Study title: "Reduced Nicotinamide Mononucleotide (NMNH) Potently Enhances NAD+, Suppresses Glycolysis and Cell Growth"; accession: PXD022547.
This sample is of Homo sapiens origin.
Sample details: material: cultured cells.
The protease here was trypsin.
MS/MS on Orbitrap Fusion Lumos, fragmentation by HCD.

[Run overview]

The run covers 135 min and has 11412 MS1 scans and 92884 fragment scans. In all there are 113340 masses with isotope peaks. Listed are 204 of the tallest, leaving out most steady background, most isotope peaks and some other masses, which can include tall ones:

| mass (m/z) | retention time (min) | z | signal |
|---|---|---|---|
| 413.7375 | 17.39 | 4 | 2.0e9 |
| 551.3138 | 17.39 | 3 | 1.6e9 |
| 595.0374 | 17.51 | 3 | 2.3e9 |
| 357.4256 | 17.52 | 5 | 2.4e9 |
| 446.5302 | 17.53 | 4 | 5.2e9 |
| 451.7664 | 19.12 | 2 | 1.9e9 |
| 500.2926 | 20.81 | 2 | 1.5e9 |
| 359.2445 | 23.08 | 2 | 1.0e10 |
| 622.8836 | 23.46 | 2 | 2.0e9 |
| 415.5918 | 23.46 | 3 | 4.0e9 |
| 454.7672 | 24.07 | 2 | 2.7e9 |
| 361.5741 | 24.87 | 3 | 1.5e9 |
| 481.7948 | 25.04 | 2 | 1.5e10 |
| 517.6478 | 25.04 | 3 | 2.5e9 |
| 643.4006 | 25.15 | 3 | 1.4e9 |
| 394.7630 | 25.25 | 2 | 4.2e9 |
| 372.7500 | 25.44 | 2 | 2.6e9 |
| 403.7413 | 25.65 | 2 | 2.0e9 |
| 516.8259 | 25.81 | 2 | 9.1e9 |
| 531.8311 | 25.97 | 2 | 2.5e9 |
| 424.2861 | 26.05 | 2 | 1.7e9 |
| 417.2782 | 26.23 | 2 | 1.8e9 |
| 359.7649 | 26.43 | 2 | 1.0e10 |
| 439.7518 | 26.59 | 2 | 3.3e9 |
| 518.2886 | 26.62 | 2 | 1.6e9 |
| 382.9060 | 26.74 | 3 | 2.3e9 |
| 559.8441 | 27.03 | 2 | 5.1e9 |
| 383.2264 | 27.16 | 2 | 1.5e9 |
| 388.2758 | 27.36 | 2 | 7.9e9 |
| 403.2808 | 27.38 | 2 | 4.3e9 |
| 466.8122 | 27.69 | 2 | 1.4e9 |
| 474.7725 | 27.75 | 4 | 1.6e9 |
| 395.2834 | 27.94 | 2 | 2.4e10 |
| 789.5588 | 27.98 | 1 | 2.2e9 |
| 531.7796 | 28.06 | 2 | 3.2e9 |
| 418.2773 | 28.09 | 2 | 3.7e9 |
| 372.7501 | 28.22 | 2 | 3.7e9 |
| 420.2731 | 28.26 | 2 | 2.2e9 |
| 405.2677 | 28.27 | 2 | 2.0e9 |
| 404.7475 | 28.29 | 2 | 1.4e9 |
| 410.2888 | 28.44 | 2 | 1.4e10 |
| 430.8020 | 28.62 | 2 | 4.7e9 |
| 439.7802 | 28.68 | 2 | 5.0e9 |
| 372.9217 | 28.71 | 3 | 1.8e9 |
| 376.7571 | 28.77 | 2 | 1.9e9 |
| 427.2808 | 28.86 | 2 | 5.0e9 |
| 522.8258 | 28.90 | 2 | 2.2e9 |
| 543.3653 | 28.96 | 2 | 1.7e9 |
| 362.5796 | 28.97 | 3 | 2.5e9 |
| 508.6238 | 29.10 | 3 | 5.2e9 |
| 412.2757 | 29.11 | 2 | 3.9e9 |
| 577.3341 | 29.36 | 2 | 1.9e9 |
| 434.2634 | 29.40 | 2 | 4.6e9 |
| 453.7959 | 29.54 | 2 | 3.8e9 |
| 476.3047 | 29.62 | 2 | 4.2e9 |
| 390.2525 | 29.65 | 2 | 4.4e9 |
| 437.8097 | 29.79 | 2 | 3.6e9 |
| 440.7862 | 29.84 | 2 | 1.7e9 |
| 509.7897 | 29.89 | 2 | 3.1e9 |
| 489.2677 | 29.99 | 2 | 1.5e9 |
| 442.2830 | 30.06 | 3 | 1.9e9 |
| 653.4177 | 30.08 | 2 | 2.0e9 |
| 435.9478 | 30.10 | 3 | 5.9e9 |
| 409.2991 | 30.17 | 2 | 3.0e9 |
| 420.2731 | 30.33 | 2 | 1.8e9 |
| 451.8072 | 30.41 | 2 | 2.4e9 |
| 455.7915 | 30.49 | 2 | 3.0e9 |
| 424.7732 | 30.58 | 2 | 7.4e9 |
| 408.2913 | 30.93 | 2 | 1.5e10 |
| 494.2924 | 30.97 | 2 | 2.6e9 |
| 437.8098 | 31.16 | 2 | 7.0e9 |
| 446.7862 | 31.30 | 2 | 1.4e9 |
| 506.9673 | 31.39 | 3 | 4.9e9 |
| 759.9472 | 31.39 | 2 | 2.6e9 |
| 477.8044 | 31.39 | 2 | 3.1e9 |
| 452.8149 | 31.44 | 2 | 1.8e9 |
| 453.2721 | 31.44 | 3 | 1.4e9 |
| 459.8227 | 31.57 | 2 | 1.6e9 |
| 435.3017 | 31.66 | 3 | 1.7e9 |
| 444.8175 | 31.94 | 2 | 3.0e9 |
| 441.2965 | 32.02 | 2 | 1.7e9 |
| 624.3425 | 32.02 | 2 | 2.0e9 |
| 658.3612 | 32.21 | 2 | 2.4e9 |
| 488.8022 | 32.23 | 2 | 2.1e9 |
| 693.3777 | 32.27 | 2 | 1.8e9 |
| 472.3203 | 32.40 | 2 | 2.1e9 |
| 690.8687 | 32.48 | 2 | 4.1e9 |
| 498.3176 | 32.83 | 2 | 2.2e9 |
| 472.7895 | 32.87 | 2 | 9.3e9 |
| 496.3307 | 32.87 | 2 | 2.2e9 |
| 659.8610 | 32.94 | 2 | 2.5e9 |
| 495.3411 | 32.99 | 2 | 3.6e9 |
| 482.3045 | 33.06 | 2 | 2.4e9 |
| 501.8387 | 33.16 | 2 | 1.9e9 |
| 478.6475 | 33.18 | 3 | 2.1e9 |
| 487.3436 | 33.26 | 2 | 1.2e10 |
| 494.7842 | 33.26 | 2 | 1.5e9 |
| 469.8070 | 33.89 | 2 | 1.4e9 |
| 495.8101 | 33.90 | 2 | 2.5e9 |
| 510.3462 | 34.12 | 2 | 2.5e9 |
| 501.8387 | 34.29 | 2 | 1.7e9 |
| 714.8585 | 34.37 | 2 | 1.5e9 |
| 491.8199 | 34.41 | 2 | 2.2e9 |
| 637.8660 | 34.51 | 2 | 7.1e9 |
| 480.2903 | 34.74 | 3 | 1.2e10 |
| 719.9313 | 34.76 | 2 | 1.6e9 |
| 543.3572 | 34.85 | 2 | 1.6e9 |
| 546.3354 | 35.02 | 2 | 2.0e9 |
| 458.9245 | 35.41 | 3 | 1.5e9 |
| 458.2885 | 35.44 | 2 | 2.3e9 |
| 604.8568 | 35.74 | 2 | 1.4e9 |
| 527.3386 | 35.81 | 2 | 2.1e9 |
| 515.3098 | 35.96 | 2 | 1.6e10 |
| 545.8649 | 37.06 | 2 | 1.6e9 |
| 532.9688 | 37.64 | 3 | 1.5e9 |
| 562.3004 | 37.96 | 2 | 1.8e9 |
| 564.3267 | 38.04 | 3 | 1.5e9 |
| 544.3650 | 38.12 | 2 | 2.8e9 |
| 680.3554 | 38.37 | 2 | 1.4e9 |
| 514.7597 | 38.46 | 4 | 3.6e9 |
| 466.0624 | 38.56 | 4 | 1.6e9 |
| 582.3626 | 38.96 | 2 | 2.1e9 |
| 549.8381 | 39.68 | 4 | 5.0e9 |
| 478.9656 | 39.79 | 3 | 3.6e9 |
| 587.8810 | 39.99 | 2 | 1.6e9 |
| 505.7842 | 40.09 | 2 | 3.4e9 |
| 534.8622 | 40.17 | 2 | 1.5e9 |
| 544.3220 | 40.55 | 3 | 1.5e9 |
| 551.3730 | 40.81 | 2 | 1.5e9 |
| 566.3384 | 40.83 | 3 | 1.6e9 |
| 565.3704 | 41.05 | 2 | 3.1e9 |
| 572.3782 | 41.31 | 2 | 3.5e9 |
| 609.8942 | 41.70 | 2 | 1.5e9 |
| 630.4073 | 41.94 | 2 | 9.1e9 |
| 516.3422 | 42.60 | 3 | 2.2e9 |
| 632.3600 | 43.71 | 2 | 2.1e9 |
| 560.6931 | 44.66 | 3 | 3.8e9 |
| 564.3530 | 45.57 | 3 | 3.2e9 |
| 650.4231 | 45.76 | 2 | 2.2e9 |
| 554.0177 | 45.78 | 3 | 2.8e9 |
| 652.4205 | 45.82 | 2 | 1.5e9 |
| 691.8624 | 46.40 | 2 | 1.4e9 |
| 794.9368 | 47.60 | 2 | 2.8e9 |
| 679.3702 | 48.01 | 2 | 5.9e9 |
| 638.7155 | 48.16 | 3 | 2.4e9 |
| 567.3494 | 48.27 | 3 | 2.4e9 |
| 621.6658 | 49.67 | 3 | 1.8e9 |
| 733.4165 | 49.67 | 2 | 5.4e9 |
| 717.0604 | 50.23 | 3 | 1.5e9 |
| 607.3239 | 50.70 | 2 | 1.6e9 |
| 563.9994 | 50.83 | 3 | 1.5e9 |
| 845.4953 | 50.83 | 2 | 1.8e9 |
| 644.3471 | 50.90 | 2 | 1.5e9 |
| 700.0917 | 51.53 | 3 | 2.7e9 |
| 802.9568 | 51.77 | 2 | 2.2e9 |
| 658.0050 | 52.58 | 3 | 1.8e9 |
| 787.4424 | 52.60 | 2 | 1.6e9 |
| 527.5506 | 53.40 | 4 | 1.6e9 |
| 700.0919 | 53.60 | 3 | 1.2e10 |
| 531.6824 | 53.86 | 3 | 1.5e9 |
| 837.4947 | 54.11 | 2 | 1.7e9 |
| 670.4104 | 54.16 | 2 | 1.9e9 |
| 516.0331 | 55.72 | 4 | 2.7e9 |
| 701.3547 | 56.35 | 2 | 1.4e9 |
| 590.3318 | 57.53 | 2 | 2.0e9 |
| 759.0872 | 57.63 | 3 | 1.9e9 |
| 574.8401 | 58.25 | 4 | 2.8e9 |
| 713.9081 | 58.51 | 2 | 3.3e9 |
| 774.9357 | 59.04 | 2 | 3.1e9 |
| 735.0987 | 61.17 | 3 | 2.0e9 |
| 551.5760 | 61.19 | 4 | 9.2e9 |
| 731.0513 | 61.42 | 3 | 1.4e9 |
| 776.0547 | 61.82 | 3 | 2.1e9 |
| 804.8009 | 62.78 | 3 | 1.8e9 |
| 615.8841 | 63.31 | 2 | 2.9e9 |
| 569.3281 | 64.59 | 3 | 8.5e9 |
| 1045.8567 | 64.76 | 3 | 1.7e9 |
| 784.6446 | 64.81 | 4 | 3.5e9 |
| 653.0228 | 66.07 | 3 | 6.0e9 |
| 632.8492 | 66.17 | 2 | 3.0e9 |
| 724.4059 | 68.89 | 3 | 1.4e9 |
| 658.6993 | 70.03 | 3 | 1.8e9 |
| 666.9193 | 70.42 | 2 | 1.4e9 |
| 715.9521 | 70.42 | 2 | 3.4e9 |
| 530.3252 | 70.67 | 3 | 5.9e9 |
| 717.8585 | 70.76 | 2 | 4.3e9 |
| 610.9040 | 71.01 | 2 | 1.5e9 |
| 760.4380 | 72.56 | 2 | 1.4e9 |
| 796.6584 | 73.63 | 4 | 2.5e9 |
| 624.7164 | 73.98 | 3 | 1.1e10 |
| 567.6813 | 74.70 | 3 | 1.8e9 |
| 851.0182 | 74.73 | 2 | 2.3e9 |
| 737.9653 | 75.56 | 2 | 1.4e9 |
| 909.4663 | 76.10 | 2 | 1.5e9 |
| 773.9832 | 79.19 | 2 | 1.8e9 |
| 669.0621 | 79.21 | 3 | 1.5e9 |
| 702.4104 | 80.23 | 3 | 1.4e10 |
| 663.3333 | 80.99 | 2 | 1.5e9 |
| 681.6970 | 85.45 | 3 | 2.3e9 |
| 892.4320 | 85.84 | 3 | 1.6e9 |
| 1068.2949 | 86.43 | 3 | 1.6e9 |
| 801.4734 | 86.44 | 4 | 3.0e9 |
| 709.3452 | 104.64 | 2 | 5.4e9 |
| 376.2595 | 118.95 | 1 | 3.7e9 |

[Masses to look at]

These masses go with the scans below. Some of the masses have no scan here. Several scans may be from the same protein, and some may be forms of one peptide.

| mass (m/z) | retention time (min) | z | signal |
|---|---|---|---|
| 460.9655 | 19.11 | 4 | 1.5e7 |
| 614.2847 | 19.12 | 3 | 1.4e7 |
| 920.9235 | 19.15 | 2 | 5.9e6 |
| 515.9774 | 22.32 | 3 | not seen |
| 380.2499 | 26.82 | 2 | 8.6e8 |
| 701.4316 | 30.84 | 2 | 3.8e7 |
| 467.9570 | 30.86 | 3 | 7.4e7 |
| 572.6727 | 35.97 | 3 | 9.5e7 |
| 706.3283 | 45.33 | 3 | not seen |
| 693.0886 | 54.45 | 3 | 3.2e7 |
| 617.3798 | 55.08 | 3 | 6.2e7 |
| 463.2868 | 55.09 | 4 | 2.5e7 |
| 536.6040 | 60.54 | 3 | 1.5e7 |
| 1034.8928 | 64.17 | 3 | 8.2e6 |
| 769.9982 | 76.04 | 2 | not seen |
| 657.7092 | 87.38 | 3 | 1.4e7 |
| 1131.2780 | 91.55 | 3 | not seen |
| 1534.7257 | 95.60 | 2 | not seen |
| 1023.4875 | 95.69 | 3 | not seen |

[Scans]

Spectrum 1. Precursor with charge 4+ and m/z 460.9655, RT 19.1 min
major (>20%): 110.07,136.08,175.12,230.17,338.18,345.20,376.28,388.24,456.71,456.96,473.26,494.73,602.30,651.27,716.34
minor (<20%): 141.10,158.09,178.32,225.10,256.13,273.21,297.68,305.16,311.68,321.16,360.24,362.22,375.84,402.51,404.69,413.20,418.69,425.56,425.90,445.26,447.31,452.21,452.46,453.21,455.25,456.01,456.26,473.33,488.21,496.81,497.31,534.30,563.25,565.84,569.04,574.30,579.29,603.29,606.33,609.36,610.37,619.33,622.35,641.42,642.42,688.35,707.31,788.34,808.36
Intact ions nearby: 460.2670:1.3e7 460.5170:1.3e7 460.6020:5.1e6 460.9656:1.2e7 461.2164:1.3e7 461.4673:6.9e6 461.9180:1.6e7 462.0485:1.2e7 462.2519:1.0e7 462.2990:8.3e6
Putative peptide: [TMT6plex]-DQENHYTDRDYR
Estimated probability: 99%
Fragment matches: 175.12 [y(1)]; 338.18 [y(2)]; 453.21 [y(3)]; 305.16 [y(4)++]; 413.20 [y(6)++]; 494.73 [y(7)++]; 563.25 [y(8)++]; 375.84 [y(8)+++]; 345.20 [b(1)]; 473.26 [b(2)]; 602.30 [b(3)]; 716.34 [b(4)]; 158.09 [y(1)-NH3]; 321.16 [y(2)-NH3]; 707.31 [y(5)-NH3]; 808.36 [y(6)-NH3]; 418.69 [b(5)-NH3++]; 445.26 [a(2)]; 574.30 [a(3)]; 688.35 [a(4)]; 456.71 [p-NH3++++]; 488.21 [internal TDRD]; 110.07 [H immonium]; 136.08 [Y immonium]; 230.17 [tag ion]; 456.96 [p-NH3++++ M+1]

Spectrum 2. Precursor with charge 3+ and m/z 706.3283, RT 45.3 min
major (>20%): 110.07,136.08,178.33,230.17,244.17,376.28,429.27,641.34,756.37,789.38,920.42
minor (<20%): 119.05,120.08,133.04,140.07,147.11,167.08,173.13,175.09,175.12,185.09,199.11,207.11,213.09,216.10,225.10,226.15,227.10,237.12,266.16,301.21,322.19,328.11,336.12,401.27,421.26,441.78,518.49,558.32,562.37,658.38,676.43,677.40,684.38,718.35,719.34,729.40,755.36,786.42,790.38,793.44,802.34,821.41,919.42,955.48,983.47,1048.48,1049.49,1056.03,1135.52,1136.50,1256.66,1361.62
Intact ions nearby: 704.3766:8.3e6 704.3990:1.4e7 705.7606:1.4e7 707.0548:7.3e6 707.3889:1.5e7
Putative peptide: [TMT6plex]-AQPDDPESQMAC[Carbamidomethyl]HVFR
Estimated probability: 99%
Fragment matches: 175.12 [y(1)]; 322.19 [y(2)]; 421.26 [y(3)]; 558.32 [y(4)]; 718.35 [y(5)]; 789.38 [y(6)]; 920.42 [y(7)]; 1048.48 [y(8)]; 1135.52 [y(9)]; 1361.62 [y(11)]; 301.21 [b(1)]; 429.27 [b(2)]; 641.34 [b(4)]; 756.37 [b(5)]; 401.27 [a(2)]; 328.11 [internal PDD]; 110.07 [H immonium]; 120.08 [F immonium]; 133.04 [C(cam) immonium]; 230.17 [tag ion]

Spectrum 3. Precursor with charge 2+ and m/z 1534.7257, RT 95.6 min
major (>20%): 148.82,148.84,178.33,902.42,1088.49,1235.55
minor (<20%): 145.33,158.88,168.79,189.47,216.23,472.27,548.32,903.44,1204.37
Putative peptide: [TMT6plex]-QNWEDADFPILC[Carbamidomethyl]QTC[Carbamidomethyl]LGENPYIR
Estimated probability: 60%
Fragment matches: 548.32 [y(4)]; 472.27 [b(2)]; 902.42 [b(5)]; 1088.49 [b(7)]; 1235.55 [b(8)]

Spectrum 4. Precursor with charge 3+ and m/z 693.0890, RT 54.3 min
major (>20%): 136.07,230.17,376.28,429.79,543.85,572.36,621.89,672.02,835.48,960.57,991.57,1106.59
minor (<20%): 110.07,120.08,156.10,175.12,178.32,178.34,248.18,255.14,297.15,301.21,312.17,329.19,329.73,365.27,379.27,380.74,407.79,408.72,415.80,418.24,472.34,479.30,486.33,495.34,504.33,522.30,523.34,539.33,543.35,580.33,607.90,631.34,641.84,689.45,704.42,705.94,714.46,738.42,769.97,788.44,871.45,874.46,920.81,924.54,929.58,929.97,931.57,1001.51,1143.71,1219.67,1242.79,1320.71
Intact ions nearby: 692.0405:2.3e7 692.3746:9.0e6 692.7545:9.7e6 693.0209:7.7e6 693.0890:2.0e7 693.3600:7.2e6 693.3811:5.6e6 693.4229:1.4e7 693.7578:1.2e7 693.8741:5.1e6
Putative peptide: [TMT6plex]-AK[TMT6plex]VTLN[Deamidated]GVPAQPLGPR
Estimated probability: 99%
Fragment matches: 175.12 [y(1)]; 329.19 [y(3)]; 539.33 [y(5)]; 738.42 [y(7)]; 835.48 [y(8)]; 418.24 [y(8)++]; 991.57 [y(10)]; 1106.59 [y(11)]; 1219.67 [y(12)]; 1320.71 [y(13)]; 301.21 [b(1)]; 329.73 [b(2)++]; 379.27 [b(3)++]; 429.79 [b(4)++]; 486.33 [b(5)++]; 543.85 [b(6)++]; 1143.71 [b(7)]; 572.36 [b(7)++]; 621.89 [b(8)++]; 705.94 [b(10)++]; 769.97 [b(11)++]; 255.14 [y(2)-NH3]; 312.17 [y(3)-NH3]; 522.30 [y(5)-NH3]; 297.15 [internal PAQ]; 230.17 [tag ion]

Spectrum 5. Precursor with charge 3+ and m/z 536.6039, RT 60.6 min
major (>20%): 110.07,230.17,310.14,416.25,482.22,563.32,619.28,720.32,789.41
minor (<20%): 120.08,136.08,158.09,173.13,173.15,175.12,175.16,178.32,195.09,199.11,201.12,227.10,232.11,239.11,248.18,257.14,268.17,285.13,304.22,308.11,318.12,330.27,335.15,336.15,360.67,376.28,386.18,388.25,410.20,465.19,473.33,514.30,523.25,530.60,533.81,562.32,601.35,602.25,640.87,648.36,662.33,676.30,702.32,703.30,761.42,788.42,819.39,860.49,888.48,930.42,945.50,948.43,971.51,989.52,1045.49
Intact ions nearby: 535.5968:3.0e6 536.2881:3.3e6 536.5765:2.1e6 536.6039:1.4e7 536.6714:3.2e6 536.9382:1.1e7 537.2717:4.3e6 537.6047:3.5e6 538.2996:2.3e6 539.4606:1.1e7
Putative peptide: [TMT6plex]-WFPEVTHFC[Carbamidomethyl]R
Estimated probability: 99%
Fragment matches: 175.12 [y(1)]; 335.15 [y(2)]; 482.22 [y(3)]; 619.28 [y(4)]; 310.14 [y(4)++]; 720.32 [y(5)]; 360.67 [y(5)++]; 819.39 [y(6)]; 410.20 [y(6)++]; 948.43 [y(7)]; 1045.49 [y(8)]; 523.25 [y(8)++]; 416.25 [b(1)]; 563.32 [b(2)]; 789.41 [b(4)]; 888.48 [b(5)]; 989.52 [b(6)]; 158.09 [y(1)-NH3]; 318.12 [y(2)-NH3]; 465.19 [y(3)-NH3]; 602.25 [y(4)-NH3]; 702.32 [y(5)-H2O]; 703.30 [y(5)-NH3]; 930.42 [y(7)-H2O]; 971.51 [b(6)-H2O]; 388.25 [a(1)]; 761.42 [a(4)]; 860.49 [a(5)]; 530.60 [p-H2O+++]; 173.13 [internal VT-CO]; 199.11 [internal PE-CO]; 201.12 [internal VT]; 227.10 [internal PE]; 239.11 [internal TH]; 257.14 [internal HF-CO]; 285.13 [internal HF]; 308.11 [internal FC[Carbamidomethyl]]; 386.18 [internal THF]; 110.07 [H immonium]; 120.08 [F immonium]; 230.17 [tag ion]

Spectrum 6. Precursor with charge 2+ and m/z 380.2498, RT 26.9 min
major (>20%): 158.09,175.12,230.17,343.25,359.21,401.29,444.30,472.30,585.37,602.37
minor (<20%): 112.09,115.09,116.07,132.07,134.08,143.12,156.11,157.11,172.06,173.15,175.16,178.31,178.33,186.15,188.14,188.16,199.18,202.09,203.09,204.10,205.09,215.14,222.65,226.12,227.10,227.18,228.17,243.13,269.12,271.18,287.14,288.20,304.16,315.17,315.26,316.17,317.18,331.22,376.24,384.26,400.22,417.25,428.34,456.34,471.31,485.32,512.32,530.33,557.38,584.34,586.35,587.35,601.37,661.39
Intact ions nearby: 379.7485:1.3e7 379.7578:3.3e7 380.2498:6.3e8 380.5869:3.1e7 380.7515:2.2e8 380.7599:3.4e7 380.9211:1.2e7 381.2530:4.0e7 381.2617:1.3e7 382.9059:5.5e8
Putative peptide: not identified

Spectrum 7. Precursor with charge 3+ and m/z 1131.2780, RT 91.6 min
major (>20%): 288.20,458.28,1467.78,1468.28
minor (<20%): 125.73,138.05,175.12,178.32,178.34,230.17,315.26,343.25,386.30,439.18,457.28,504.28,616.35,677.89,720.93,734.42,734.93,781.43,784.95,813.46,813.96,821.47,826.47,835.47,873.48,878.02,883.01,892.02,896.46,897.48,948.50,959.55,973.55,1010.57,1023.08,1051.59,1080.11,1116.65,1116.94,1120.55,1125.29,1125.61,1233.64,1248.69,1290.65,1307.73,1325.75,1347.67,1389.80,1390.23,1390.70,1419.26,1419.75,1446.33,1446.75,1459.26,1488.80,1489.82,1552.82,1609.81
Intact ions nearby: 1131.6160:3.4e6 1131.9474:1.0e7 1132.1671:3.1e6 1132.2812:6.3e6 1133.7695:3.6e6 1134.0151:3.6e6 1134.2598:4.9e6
Putative peptide: [TMT6plex]-LDPPEDK[TMT6plex]TITTLYVGGLGDTITETDLR
Estimated probability: 99%
Fragment matches: 175.12 [y(1)]; 288.20 [y(2)]; 504.28 [y(4)]; 948.50 [y(8)]; 1120.55 [y(10)]; 1233.64 [y(11)]; 1290.65 [y(12)]; 1347.67 [y(13)]; 1446.75 [y(14)]; 1609.81 [y(15)]; 1248.69 [y(21)++]; 1419.26 [y(24)++]; 1467.78 [y(25)++]; 343.25 [b(1)]; 458.28 [b(2)]; 781.43 [b(5)]; 896.46 [b(6)]; 677.89 [b(8)++]; 784.95 [b(10)++]; 835.47 [b(11)++]; 892.02 [b(12)++]; 973.55 [b(13)++]; 1023.08 [b(14)++]; 1051.59 [b(15)++]; 1080.11 [b(16)++]; 1552.82 [b(25)++]; 1459.26 [y(25)-NH3++]; 826.47 [b(11)-H2O++]; 883.01 [b(12)-H2O++]; 315.26 [a(1)]; 1125.61 [p-NH3+++]; 439.18 [internal DPPE]; 897.48 [internal PPEDK[TMT6plex]T]; 230.17 [tag ion]; 1419.75 [y(24)++ M+1]; 1468.28 [y(25)++ M+1]

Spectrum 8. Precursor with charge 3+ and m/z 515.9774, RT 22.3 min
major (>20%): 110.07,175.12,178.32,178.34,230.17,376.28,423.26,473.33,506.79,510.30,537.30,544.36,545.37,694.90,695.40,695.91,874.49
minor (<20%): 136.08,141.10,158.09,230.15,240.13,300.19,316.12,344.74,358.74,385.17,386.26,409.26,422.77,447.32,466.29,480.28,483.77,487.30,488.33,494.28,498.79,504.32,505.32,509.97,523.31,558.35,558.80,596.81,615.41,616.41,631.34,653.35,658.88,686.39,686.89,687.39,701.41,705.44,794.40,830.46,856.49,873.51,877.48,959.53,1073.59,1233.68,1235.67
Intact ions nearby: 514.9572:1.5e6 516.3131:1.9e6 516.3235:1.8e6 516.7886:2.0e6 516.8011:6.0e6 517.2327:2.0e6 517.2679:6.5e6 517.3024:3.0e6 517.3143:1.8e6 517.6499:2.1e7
Putative peptide: [TMT6plex]-K[TMT6plex]EENNPK[TMT6plex]
Estimated probability: 95%
Fragment matches: 376.28 [y(1)]; 473.33 [y(2)]; 701.41 [y(4)]; 830.46 [y(5)]; 358.74 [b(2)++]; 423.26 [b(3)++]; 480.28 [b(4)++]; 1073.59 [b(5)]; 537.30 [b(5)++]; 509.97 [p-H2O+++]; 510.30 [p-NH3+++]; 230.17 [tag ion]

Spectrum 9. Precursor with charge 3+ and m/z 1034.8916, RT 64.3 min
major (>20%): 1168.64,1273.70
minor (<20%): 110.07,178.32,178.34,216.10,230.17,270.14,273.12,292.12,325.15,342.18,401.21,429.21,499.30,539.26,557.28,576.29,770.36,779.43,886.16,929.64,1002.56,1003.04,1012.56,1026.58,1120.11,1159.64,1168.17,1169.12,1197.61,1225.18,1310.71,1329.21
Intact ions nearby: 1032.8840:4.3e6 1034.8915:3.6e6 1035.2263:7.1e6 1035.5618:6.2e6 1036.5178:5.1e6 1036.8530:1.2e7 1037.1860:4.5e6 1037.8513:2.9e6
Putative peptide: SQGGVQPIPSQGGK[TMT6plex]LEIAGTVVGHWAGSR
Estimated probability: 90%
Fragment matches: 576.29 [y(5)]; 770.36 [y(7)]; 1197.61 [y(12)]; 1310.71 [y(13)]; 1012.56 [y(18)++]; 1120.11 [y(20)++]; 1168.64 [y(21)++]; 1225.18 [y(22)++]; 1273.70 [y(23)++]; 216.10 [b(2)]; 273.12 [b(3)]; 429.21 [b(5)]; 557.28 [b(6)]; 1159.64 [y(21)-H2O++]; 1329.21 [y(24)-NH3++]; 539.26 [b(6)-H2O]; 401.21 [a(5)]; 342.18 [internal QGGV]; 110.07 [H immonium]; 230.17 [tag ion]

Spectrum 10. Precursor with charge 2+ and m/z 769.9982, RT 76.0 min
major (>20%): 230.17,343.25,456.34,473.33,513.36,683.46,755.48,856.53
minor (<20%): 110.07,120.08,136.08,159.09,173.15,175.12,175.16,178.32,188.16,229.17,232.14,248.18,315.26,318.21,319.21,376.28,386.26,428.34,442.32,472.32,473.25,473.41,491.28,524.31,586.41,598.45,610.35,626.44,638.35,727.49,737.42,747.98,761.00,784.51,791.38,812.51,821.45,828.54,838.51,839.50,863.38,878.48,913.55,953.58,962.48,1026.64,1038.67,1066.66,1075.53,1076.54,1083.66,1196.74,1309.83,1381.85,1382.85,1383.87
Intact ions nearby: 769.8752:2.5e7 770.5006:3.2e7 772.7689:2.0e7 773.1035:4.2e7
Putative peptide: [TMT6plex]-LLGIETPLPK[TMT6plex]
Estimated probability: 99%
Fragment matches: 376.28 [y(1)]; 473.33 [y(2)]; 586.41 [y(3)]; 683.46 [y(4)]; 784.51 [y(5)]; 913.55 [y(6)]; 1026.64 [y(7)]; 1083.66 [y(8)]; 1196.74 [y(9)]; 343.25 [b(1)]; 456.34 [b(2)]; 513.36 [b(3)]; 626.44 [b(4)]; 755.48 [b(5)]; 856.53 [b(6)]; 953.58 [b(7)]; 1066.66 [b(8)]; 838.51 [b(6)-H2O]; 315.26 [a(1)]; 428.34 [a(2)]; 598.45 [a(4)]; 727.49 [a(5)]; 828.54 [a(6)]; 1038.67 [a(8)]; 761.00 [p-H2O++]; 230.17 [tag ion]

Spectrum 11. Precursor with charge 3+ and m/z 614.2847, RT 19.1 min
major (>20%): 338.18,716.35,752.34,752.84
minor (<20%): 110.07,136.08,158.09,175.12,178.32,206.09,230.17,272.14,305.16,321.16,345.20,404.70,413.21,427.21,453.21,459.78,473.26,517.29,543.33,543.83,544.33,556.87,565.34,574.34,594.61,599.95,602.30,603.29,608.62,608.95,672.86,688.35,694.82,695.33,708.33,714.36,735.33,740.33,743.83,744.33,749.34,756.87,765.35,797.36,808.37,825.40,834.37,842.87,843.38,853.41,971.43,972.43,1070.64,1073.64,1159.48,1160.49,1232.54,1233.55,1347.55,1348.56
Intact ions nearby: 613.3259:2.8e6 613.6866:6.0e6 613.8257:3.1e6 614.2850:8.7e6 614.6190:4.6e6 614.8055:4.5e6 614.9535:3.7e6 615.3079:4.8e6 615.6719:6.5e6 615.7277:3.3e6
Same neutral mass as scan 1, in a different charge state and at about the same time. The peaks in common include scan 1's b(1), b(2), b(3), b(4), y(1), y(2), y(3) and y(4)++.
Putative peptide: [TMT6plex]-DQENHYTDRDYR
Estimated probability: 99%
Fragment matches: 175.12 [y(1)]; 338.18 [y(2)]; 453.21 [y(3)]; 305.16 [y(4)++]; 825.40 [y(6)]; 345.20 [b(1)]; 473.26 [b(2)]; 602.30 [b(3)]; 716.35 [b(4)]; 853.41 [b(5)]; 427.21 [b(5)++]; 1232.54 [b(8)]; 694.82 [b(9)++]; 752.34 [b(10)++]; 158.09 [y(1)-NH3]; 321.16 [y(2)-NH3]; 808.37 [y(6)-NH3]; 971.43 [y(7)-NH3]; 743.83 [b(10)-NH3++]; 688.35 [a(4)]; 608.62 [p-NH3+++]; 272.14 [internal DR]; 110.07 [H immonium]; 136.08 [Y immonium]; 230.17 [tag ion]; 744.33 [b(10)-NH3++ M+1]; 972.43 [y(7)-NH3 M+1]; 1233.55 [b(8) M+1]

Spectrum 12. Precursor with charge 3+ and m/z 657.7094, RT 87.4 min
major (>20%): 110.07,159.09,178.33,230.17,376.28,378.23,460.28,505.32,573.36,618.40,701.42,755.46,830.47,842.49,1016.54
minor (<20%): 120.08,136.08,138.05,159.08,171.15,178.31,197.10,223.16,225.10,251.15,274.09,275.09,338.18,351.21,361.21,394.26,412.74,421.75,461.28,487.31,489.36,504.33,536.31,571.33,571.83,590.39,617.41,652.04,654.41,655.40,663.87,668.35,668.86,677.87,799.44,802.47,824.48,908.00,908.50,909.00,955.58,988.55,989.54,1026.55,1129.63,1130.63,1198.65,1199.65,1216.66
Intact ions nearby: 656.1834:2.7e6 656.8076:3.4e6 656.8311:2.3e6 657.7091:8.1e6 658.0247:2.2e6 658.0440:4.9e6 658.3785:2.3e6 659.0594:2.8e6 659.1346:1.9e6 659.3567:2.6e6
Putative peptide: [TMT6plex]-MVLQEWLSHLEK[TMT6plex]
Estimated probability: 99%
Fragment matches: 376.28 [y(1)]; 505.32 [y(2)]; 618.40 [y(3)]; 755.46 [y(4)]; 378.23 [y(4)++]; 842.49 [y(5)]; 421.75 [y(5)++]; 955.58 [y(6)]; 571.33 [y(7)++]; 361.21 [b(1)]; 460.28 [b(2)]; 573.36 [b(3)]; 701.42 [b(4)]; 830.47 [b(5)]; 1016.54 [b(6)]; 1129.63 [b(7)]; 1216.66 [b(8)]; 487.31 [y(2)-H2O]; 824.48 [y(5)-H2O]; 412.74 [y(5)-H2O++]; 1198.65 [b(8)-H2O]; 802.47 [a(5)]; 988.55 [a(6)]; 652.04 [p-NH3+++]; 197.10 [internal SH-CO]; 223.16 [internal HL-CO]; 225.10 [internal SH]; 251.15 [internal HL]; 338.18 [internal LSH]; 110.07 [H immonium]; 159.09 [W immonium]; 230.17 [tag ion]; 571.83 [y(7)++ M+1]; 1130.63 [b(7) M+1]; 1199.65 [b(8)-H2O M+1]

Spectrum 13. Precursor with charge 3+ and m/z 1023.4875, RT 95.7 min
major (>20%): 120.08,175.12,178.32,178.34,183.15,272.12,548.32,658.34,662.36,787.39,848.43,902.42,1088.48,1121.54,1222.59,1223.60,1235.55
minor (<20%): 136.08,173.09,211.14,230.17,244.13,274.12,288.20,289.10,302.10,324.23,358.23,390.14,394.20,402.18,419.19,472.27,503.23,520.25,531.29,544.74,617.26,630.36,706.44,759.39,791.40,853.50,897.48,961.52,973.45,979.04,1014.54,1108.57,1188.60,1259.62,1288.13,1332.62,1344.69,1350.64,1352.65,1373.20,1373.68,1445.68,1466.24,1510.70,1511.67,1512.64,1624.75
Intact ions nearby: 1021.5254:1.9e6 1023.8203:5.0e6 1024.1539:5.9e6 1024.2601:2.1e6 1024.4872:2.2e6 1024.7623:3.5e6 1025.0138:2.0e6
Putative peptide: [TMT6plex]-QNWEDADFPILC[Carbamidomethyl]QTC[Carbamidomethyl]LGENPYIR
Estimated probability: 99%
Fragment matches: 175.12 [y(1)]; 288.20 [y(2)]; 548.32 [y(4)]; 662.36 [y(5)]; 791.40 [y(6)]; 848.43 [y(7)]; 961.52 [y(8)]; 1121.54 [y(9)]; 1222.59 [y(10)]; 1350.64 [y(11)]; 1510.70 [y(12)]; 358.23 [b(1)]; 472.27 [b(2)]; 658.34 [b(3)]; 787.39 [b(4)]; 902.42 [b(5)]; 973.45 [b(6)]; 1088.48 [b(7)]; 1235.55 [b(8)]; 1332.62 [b(9)]; 1445.68 [b(10)]; 531.29 [y(4)-NH3]; 630.36 [a(3)]; 183.15 [internal PI-CO]; 211.14 [internal PI]; 274.12 [internal LC[Carbamidomethyl]]; 289.10 [internal C[Carbamidomethyl]Q]; 302.10 [internal DAD]; 324.23 [internal PIL]; 390.14 [internal C[Carbamidomethyl]QT]; 402.18 [internal LC[Carbamidomethyl]Q]; 503.23 [internal LC[Carbamidomethyl]QT]; 120.08 [F immonium]; 136.08 [Y immonium]; 230.17 [tag ion]; 1223.60 [y(10) M+1]

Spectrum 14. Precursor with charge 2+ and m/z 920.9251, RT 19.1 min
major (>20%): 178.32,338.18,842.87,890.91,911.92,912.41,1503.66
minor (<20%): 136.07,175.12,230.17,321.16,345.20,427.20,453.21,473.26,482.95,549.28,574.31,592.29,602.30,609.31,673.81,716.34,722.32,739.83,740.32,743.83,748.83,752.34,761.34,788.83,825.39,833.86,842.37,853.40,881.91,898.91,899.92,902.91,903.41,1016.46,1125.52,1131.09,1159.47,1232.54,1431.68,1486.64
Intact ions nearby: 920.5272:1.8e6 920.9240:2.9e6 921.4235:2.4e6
The same neutral mass as scan 1, at another charge and at about the same time. Recurring here: scan 1's b(1), b(2), b(3), b(4), y(1), y(2) and y(3).
Putative peptide: [TMT6plex]-DQENHYTDRDYR
Estimated probability: 99%
Fragment matches: 175.12 [y(1)]; 338.18 [y(2)]; 453.21 [y(3)]; 609.31 [y(4)]; 825.39 [y(6)]; 1125.52 [y(8)]; 748.83 [y(11)++]; 345.20 [b(1)]; 473.26 [b(2)]; 602.30 [b(3)]; 716.34 [b(4)]; 853.40 [b(5)]; 1016.46 [b(6)]; 1232.54 [b(8)]; 1503.66 [b(10)]; 752.34 [b(10)++]; 833.86 [b(11)++]; 321.16 [y(2)-NH3]; 592.29 [y(4)-NH3]; 739.83 [y(11)-H2O++]; 740.32 [y(11)-NH3++]; 1486.64 [b(10)-NH3]; 574.31 [a(3)]; 911.92 [p-H2O++]; 912.41 [p-NH3++]; 136.07 [Y immonium]; 230.17 [tag ion]

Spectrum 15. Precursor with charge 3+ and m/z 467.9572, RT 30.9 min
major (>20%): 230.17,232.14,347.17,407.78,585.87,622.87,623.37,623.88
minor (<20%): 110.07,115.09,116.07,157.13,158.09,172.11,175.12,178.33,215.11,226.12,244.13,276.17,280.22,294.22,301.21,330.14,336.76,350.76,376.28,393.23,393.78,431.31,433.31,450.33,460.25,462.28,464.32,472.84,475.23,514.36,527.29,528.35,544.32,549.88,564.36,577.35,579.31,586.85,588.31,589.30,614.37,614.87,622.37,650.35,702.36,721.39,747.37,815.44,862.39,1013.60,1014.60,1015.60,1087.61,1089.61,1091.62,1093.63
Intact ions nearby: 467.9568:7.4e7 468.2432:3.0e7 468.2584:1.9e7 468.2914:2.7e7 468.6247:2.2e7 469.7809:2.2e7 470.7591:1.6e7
Putative peptide: [TMT6plex]-K[TMT6plex]LNLQDGR
Estimated probability: 99%
Fragment matches: 175.12 [y(1)]; 232.14 [y(2)]; 347.17 [y(3)]; 475.23 [y(4)]; 588.31 [y(5)]; 702.36 [y(6)]; 815.44 [y(7)]; 294.22 [b(1)++]; 350.76 [b(2)++]; 407.78 [b(3)++]; 464.32 [b(4)++]; 528.35 [b(5)++]; 585.87 [b(6)++]; 614.37 [b(7)++]; 158.09 [y(1)-NH3]; 215.11 [y(2)-NH3]; 330.14 [y(3)-NH3]; 577.35 [b(6)-NH3++]; 462.28 [p-NH3+++]; 230.17 [tag ion]

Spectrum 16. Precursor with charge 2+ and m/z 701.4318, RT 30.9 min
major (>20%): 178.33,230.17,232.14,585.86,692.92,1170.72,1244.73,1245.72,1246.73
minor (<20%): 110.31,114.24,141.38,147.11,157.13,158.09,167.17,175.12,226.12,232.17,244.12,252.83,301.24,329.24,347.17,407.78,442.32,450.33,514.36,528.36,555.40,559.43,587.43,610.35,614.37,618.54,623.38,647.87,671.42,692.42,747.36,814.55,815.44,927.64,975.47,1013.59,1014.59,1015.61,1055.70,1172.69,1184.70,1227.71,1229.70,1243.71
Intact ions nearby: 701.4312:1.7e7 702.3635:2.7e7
Same neutral mass as scan 15, in a different charge state and at about the same time. The peaks in common include scan 15's b(5)++, b(6)++, y(1), y(2), y(3) and y(7).
Putative peptide: [TMT6plex]-K[TMT6plex]LNLQDGR
Estimated probability: 99%
Fragment matches: 175.12 [y(1)]; 232.14 [y(2)]; 347.17 [y(3)]; 815.44 [y(7)]; 587.43 [b(1)]; 814.55 [b(3)]; 927.64 [b(4)]; 1055.70 [b(5)]; 528.36 [b(5)++]; 1170.72 [b(6)]; 585.86 [b(6)++]; 158.09 [y(1)-NH3]; 559.43 [a(1)]; 692.42 [p-H2O++]; 692.92 [p-NH3++]; 230.17 [tag ion]

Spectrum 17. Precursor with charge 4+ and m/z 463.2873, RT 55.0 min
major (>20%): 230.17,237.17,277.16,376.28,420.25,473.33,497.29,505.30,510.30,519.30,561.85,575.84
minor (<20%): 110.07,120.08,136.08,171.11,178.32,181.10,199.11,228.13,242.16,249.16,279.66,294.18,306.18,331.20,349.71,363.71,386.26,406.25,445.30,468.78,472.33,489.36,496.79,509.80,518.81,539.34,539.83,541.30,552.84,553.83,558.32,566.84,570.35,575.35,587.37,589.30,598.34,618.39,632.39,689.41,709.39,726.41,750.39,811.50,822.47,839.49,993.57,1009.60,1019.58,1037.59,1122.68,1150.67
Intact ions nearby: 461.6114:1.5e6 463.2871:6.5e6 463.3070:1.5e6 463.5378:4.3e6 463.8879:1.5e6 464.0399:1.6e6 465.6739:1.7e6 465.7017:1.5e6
Putative peptide: [TMT6plex]-GRDPALPTLLNPK[TMT6plex]
Estimated probability: 99%
Fragment matches: 376.28 [y(1)]; 473.33 [y(2)]; 237.17 [y(2)++]; 587.37 [y(3)]; 558.32 [b(3)]; 279.66 [b(3)++]; 726.41 [b(5)]; 363.71 [b(5)++]; 839.49 [b(6)]; 420.25 [b(6)++]; 468.78 [b(7)++]; 1037.59 [b(8)]; 519.30 [b(8)++]; 1150.67 [b(9)]; 575.84 [b(9)++]; 632.39 [b(10)++]; 689.41 [b(11)++]; 570.35 [y(3)-NH3]; 541.30 [b(3)-NH3]; 709.39 [b(5)-NH3]; 822.47 [b(6)-NH3]; 1019.58 [b(8)-H2O]; 510.30 [b(8)-H2O++]; 566.84 [b(9)-H2O++]; 811.50 [a(6)]; 1009.60 [a(8)]; 1122.68 [a(9)]; 171.11 [internal PT-CO]; 181.10 [internal PT-H2O]; 199.11 [internal PT]; 228.13 [internal LN]; 230.17 [tag ion]

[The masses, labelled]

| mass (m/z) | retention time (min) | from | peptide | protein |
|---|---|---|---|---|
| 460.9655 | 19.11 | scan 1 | [TMT6plex]-DQENHYTDRDYR | NSRP1 |
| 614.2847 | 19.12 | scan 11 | [TMT6plex]-DQENHYTDRDYR | NSRP1 |
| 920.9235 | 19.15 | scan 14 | [TMT6plex]-DQENHYTDRDYR | NSRP1 |
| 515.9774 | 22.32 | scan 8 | [TMT6plex]-K[TMT6plex]EENNPK[TMT6plex] | NSRP1 |
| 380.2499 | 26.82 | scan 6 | unknown | - |
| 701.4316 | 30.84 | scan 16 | [TMT6plex]-K[TMT6plex]LNLQDGR | TBC1D4 |
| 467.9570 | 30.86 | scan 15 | [TMT6plex]-K[TMT6plex]LNLQDGR | TBC1D4 |
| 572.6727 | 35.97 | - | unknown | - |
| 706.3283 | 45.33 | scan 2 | [TMT6plex]-AQPDDPESQMAC[Carbamidomethyl]HVFR | TBC1D4 |
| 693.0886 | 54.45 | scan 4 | [TMT6plex]-AK[TMT6plex]VTLN[Deamidated]GVPAQPLGPR | ICAM1 |
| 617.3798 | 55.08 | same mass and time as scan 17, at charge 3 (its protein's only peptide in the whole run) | [TMT6plex]-GRDPALPTLLNPK[TMT6plex] | MOGS (rests on one peptide) |
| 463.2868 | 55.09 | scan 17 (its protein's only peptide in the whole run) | [TMT6plex]-GRDPALPTLLNPK[TMT6plex] | MOGS (rests on one peptide) |
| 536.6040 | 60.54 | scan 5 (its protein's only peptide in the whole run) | [TMT6plex]-WFPEVTHFC[Carbamidomethyl]R | RHOF (rests on one peptide) |
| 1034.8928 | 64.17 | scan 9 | SQGGVQPIPSQGGK[TMT6plex]LEIAGTVVGHWAGSR | FAM120A |
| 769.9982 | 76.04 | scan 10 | [TMT6plex]-LLGIETPLPK[TMT6plex] | ICAM1 |
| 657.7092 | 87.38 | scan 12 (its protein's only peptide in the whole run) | [TMT6plex]-MVLQEWLSHLEK[TMT6plex] | HPS5 (rests on one peptide) |
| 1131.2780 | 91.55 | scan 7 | [TMT6plex]-LDPPEDK[TMT6plex]TITTLYVGGLGDTITETDLR | RBM22 |
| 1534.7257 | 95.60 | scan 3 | [TMT6plex]-QNWEDADFPILC[Carbamidomethyl]QTC[Carbamidomethyl]LGENPYIR (uncertain) | RBM22, if the peptide is right |
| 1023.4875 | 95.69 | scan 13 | [TMT6plex]-QNWEDADFPILC[Carbamidomethyl]QTC[Carbamidomethyl]LGENPYIR | RBM22 |

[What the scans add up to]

- Scans 1, 8, 11 and 14: 2 peptides of Nuclear speckle splicing regulatory protein 1 (NSRP1, Q9H0G5). These scans cover residues 86-92 and 327-338 of its 558 residues.
- Scans 2, 15 and 16: 2 peptides of TBC1 domain family member 4 (TBC1D4, O60343). These scans cover residues 145-160 and 653-660 of its 1298 residues.
- Scans 4 and 10: 2 peptides of Intercellular adhesion molecule 1 (ICAM1, P05362). These scans cover residues 57-66 and 338-353 of its 532 residues.
- Scans 7 and 13: 2 peptides of Pre-mRNA-splicing factor RBM22 (RBM22, Q9NW64). These scans cover residues 13-35 and 223-249 of its 420 residues. Scan 3 may belong here too.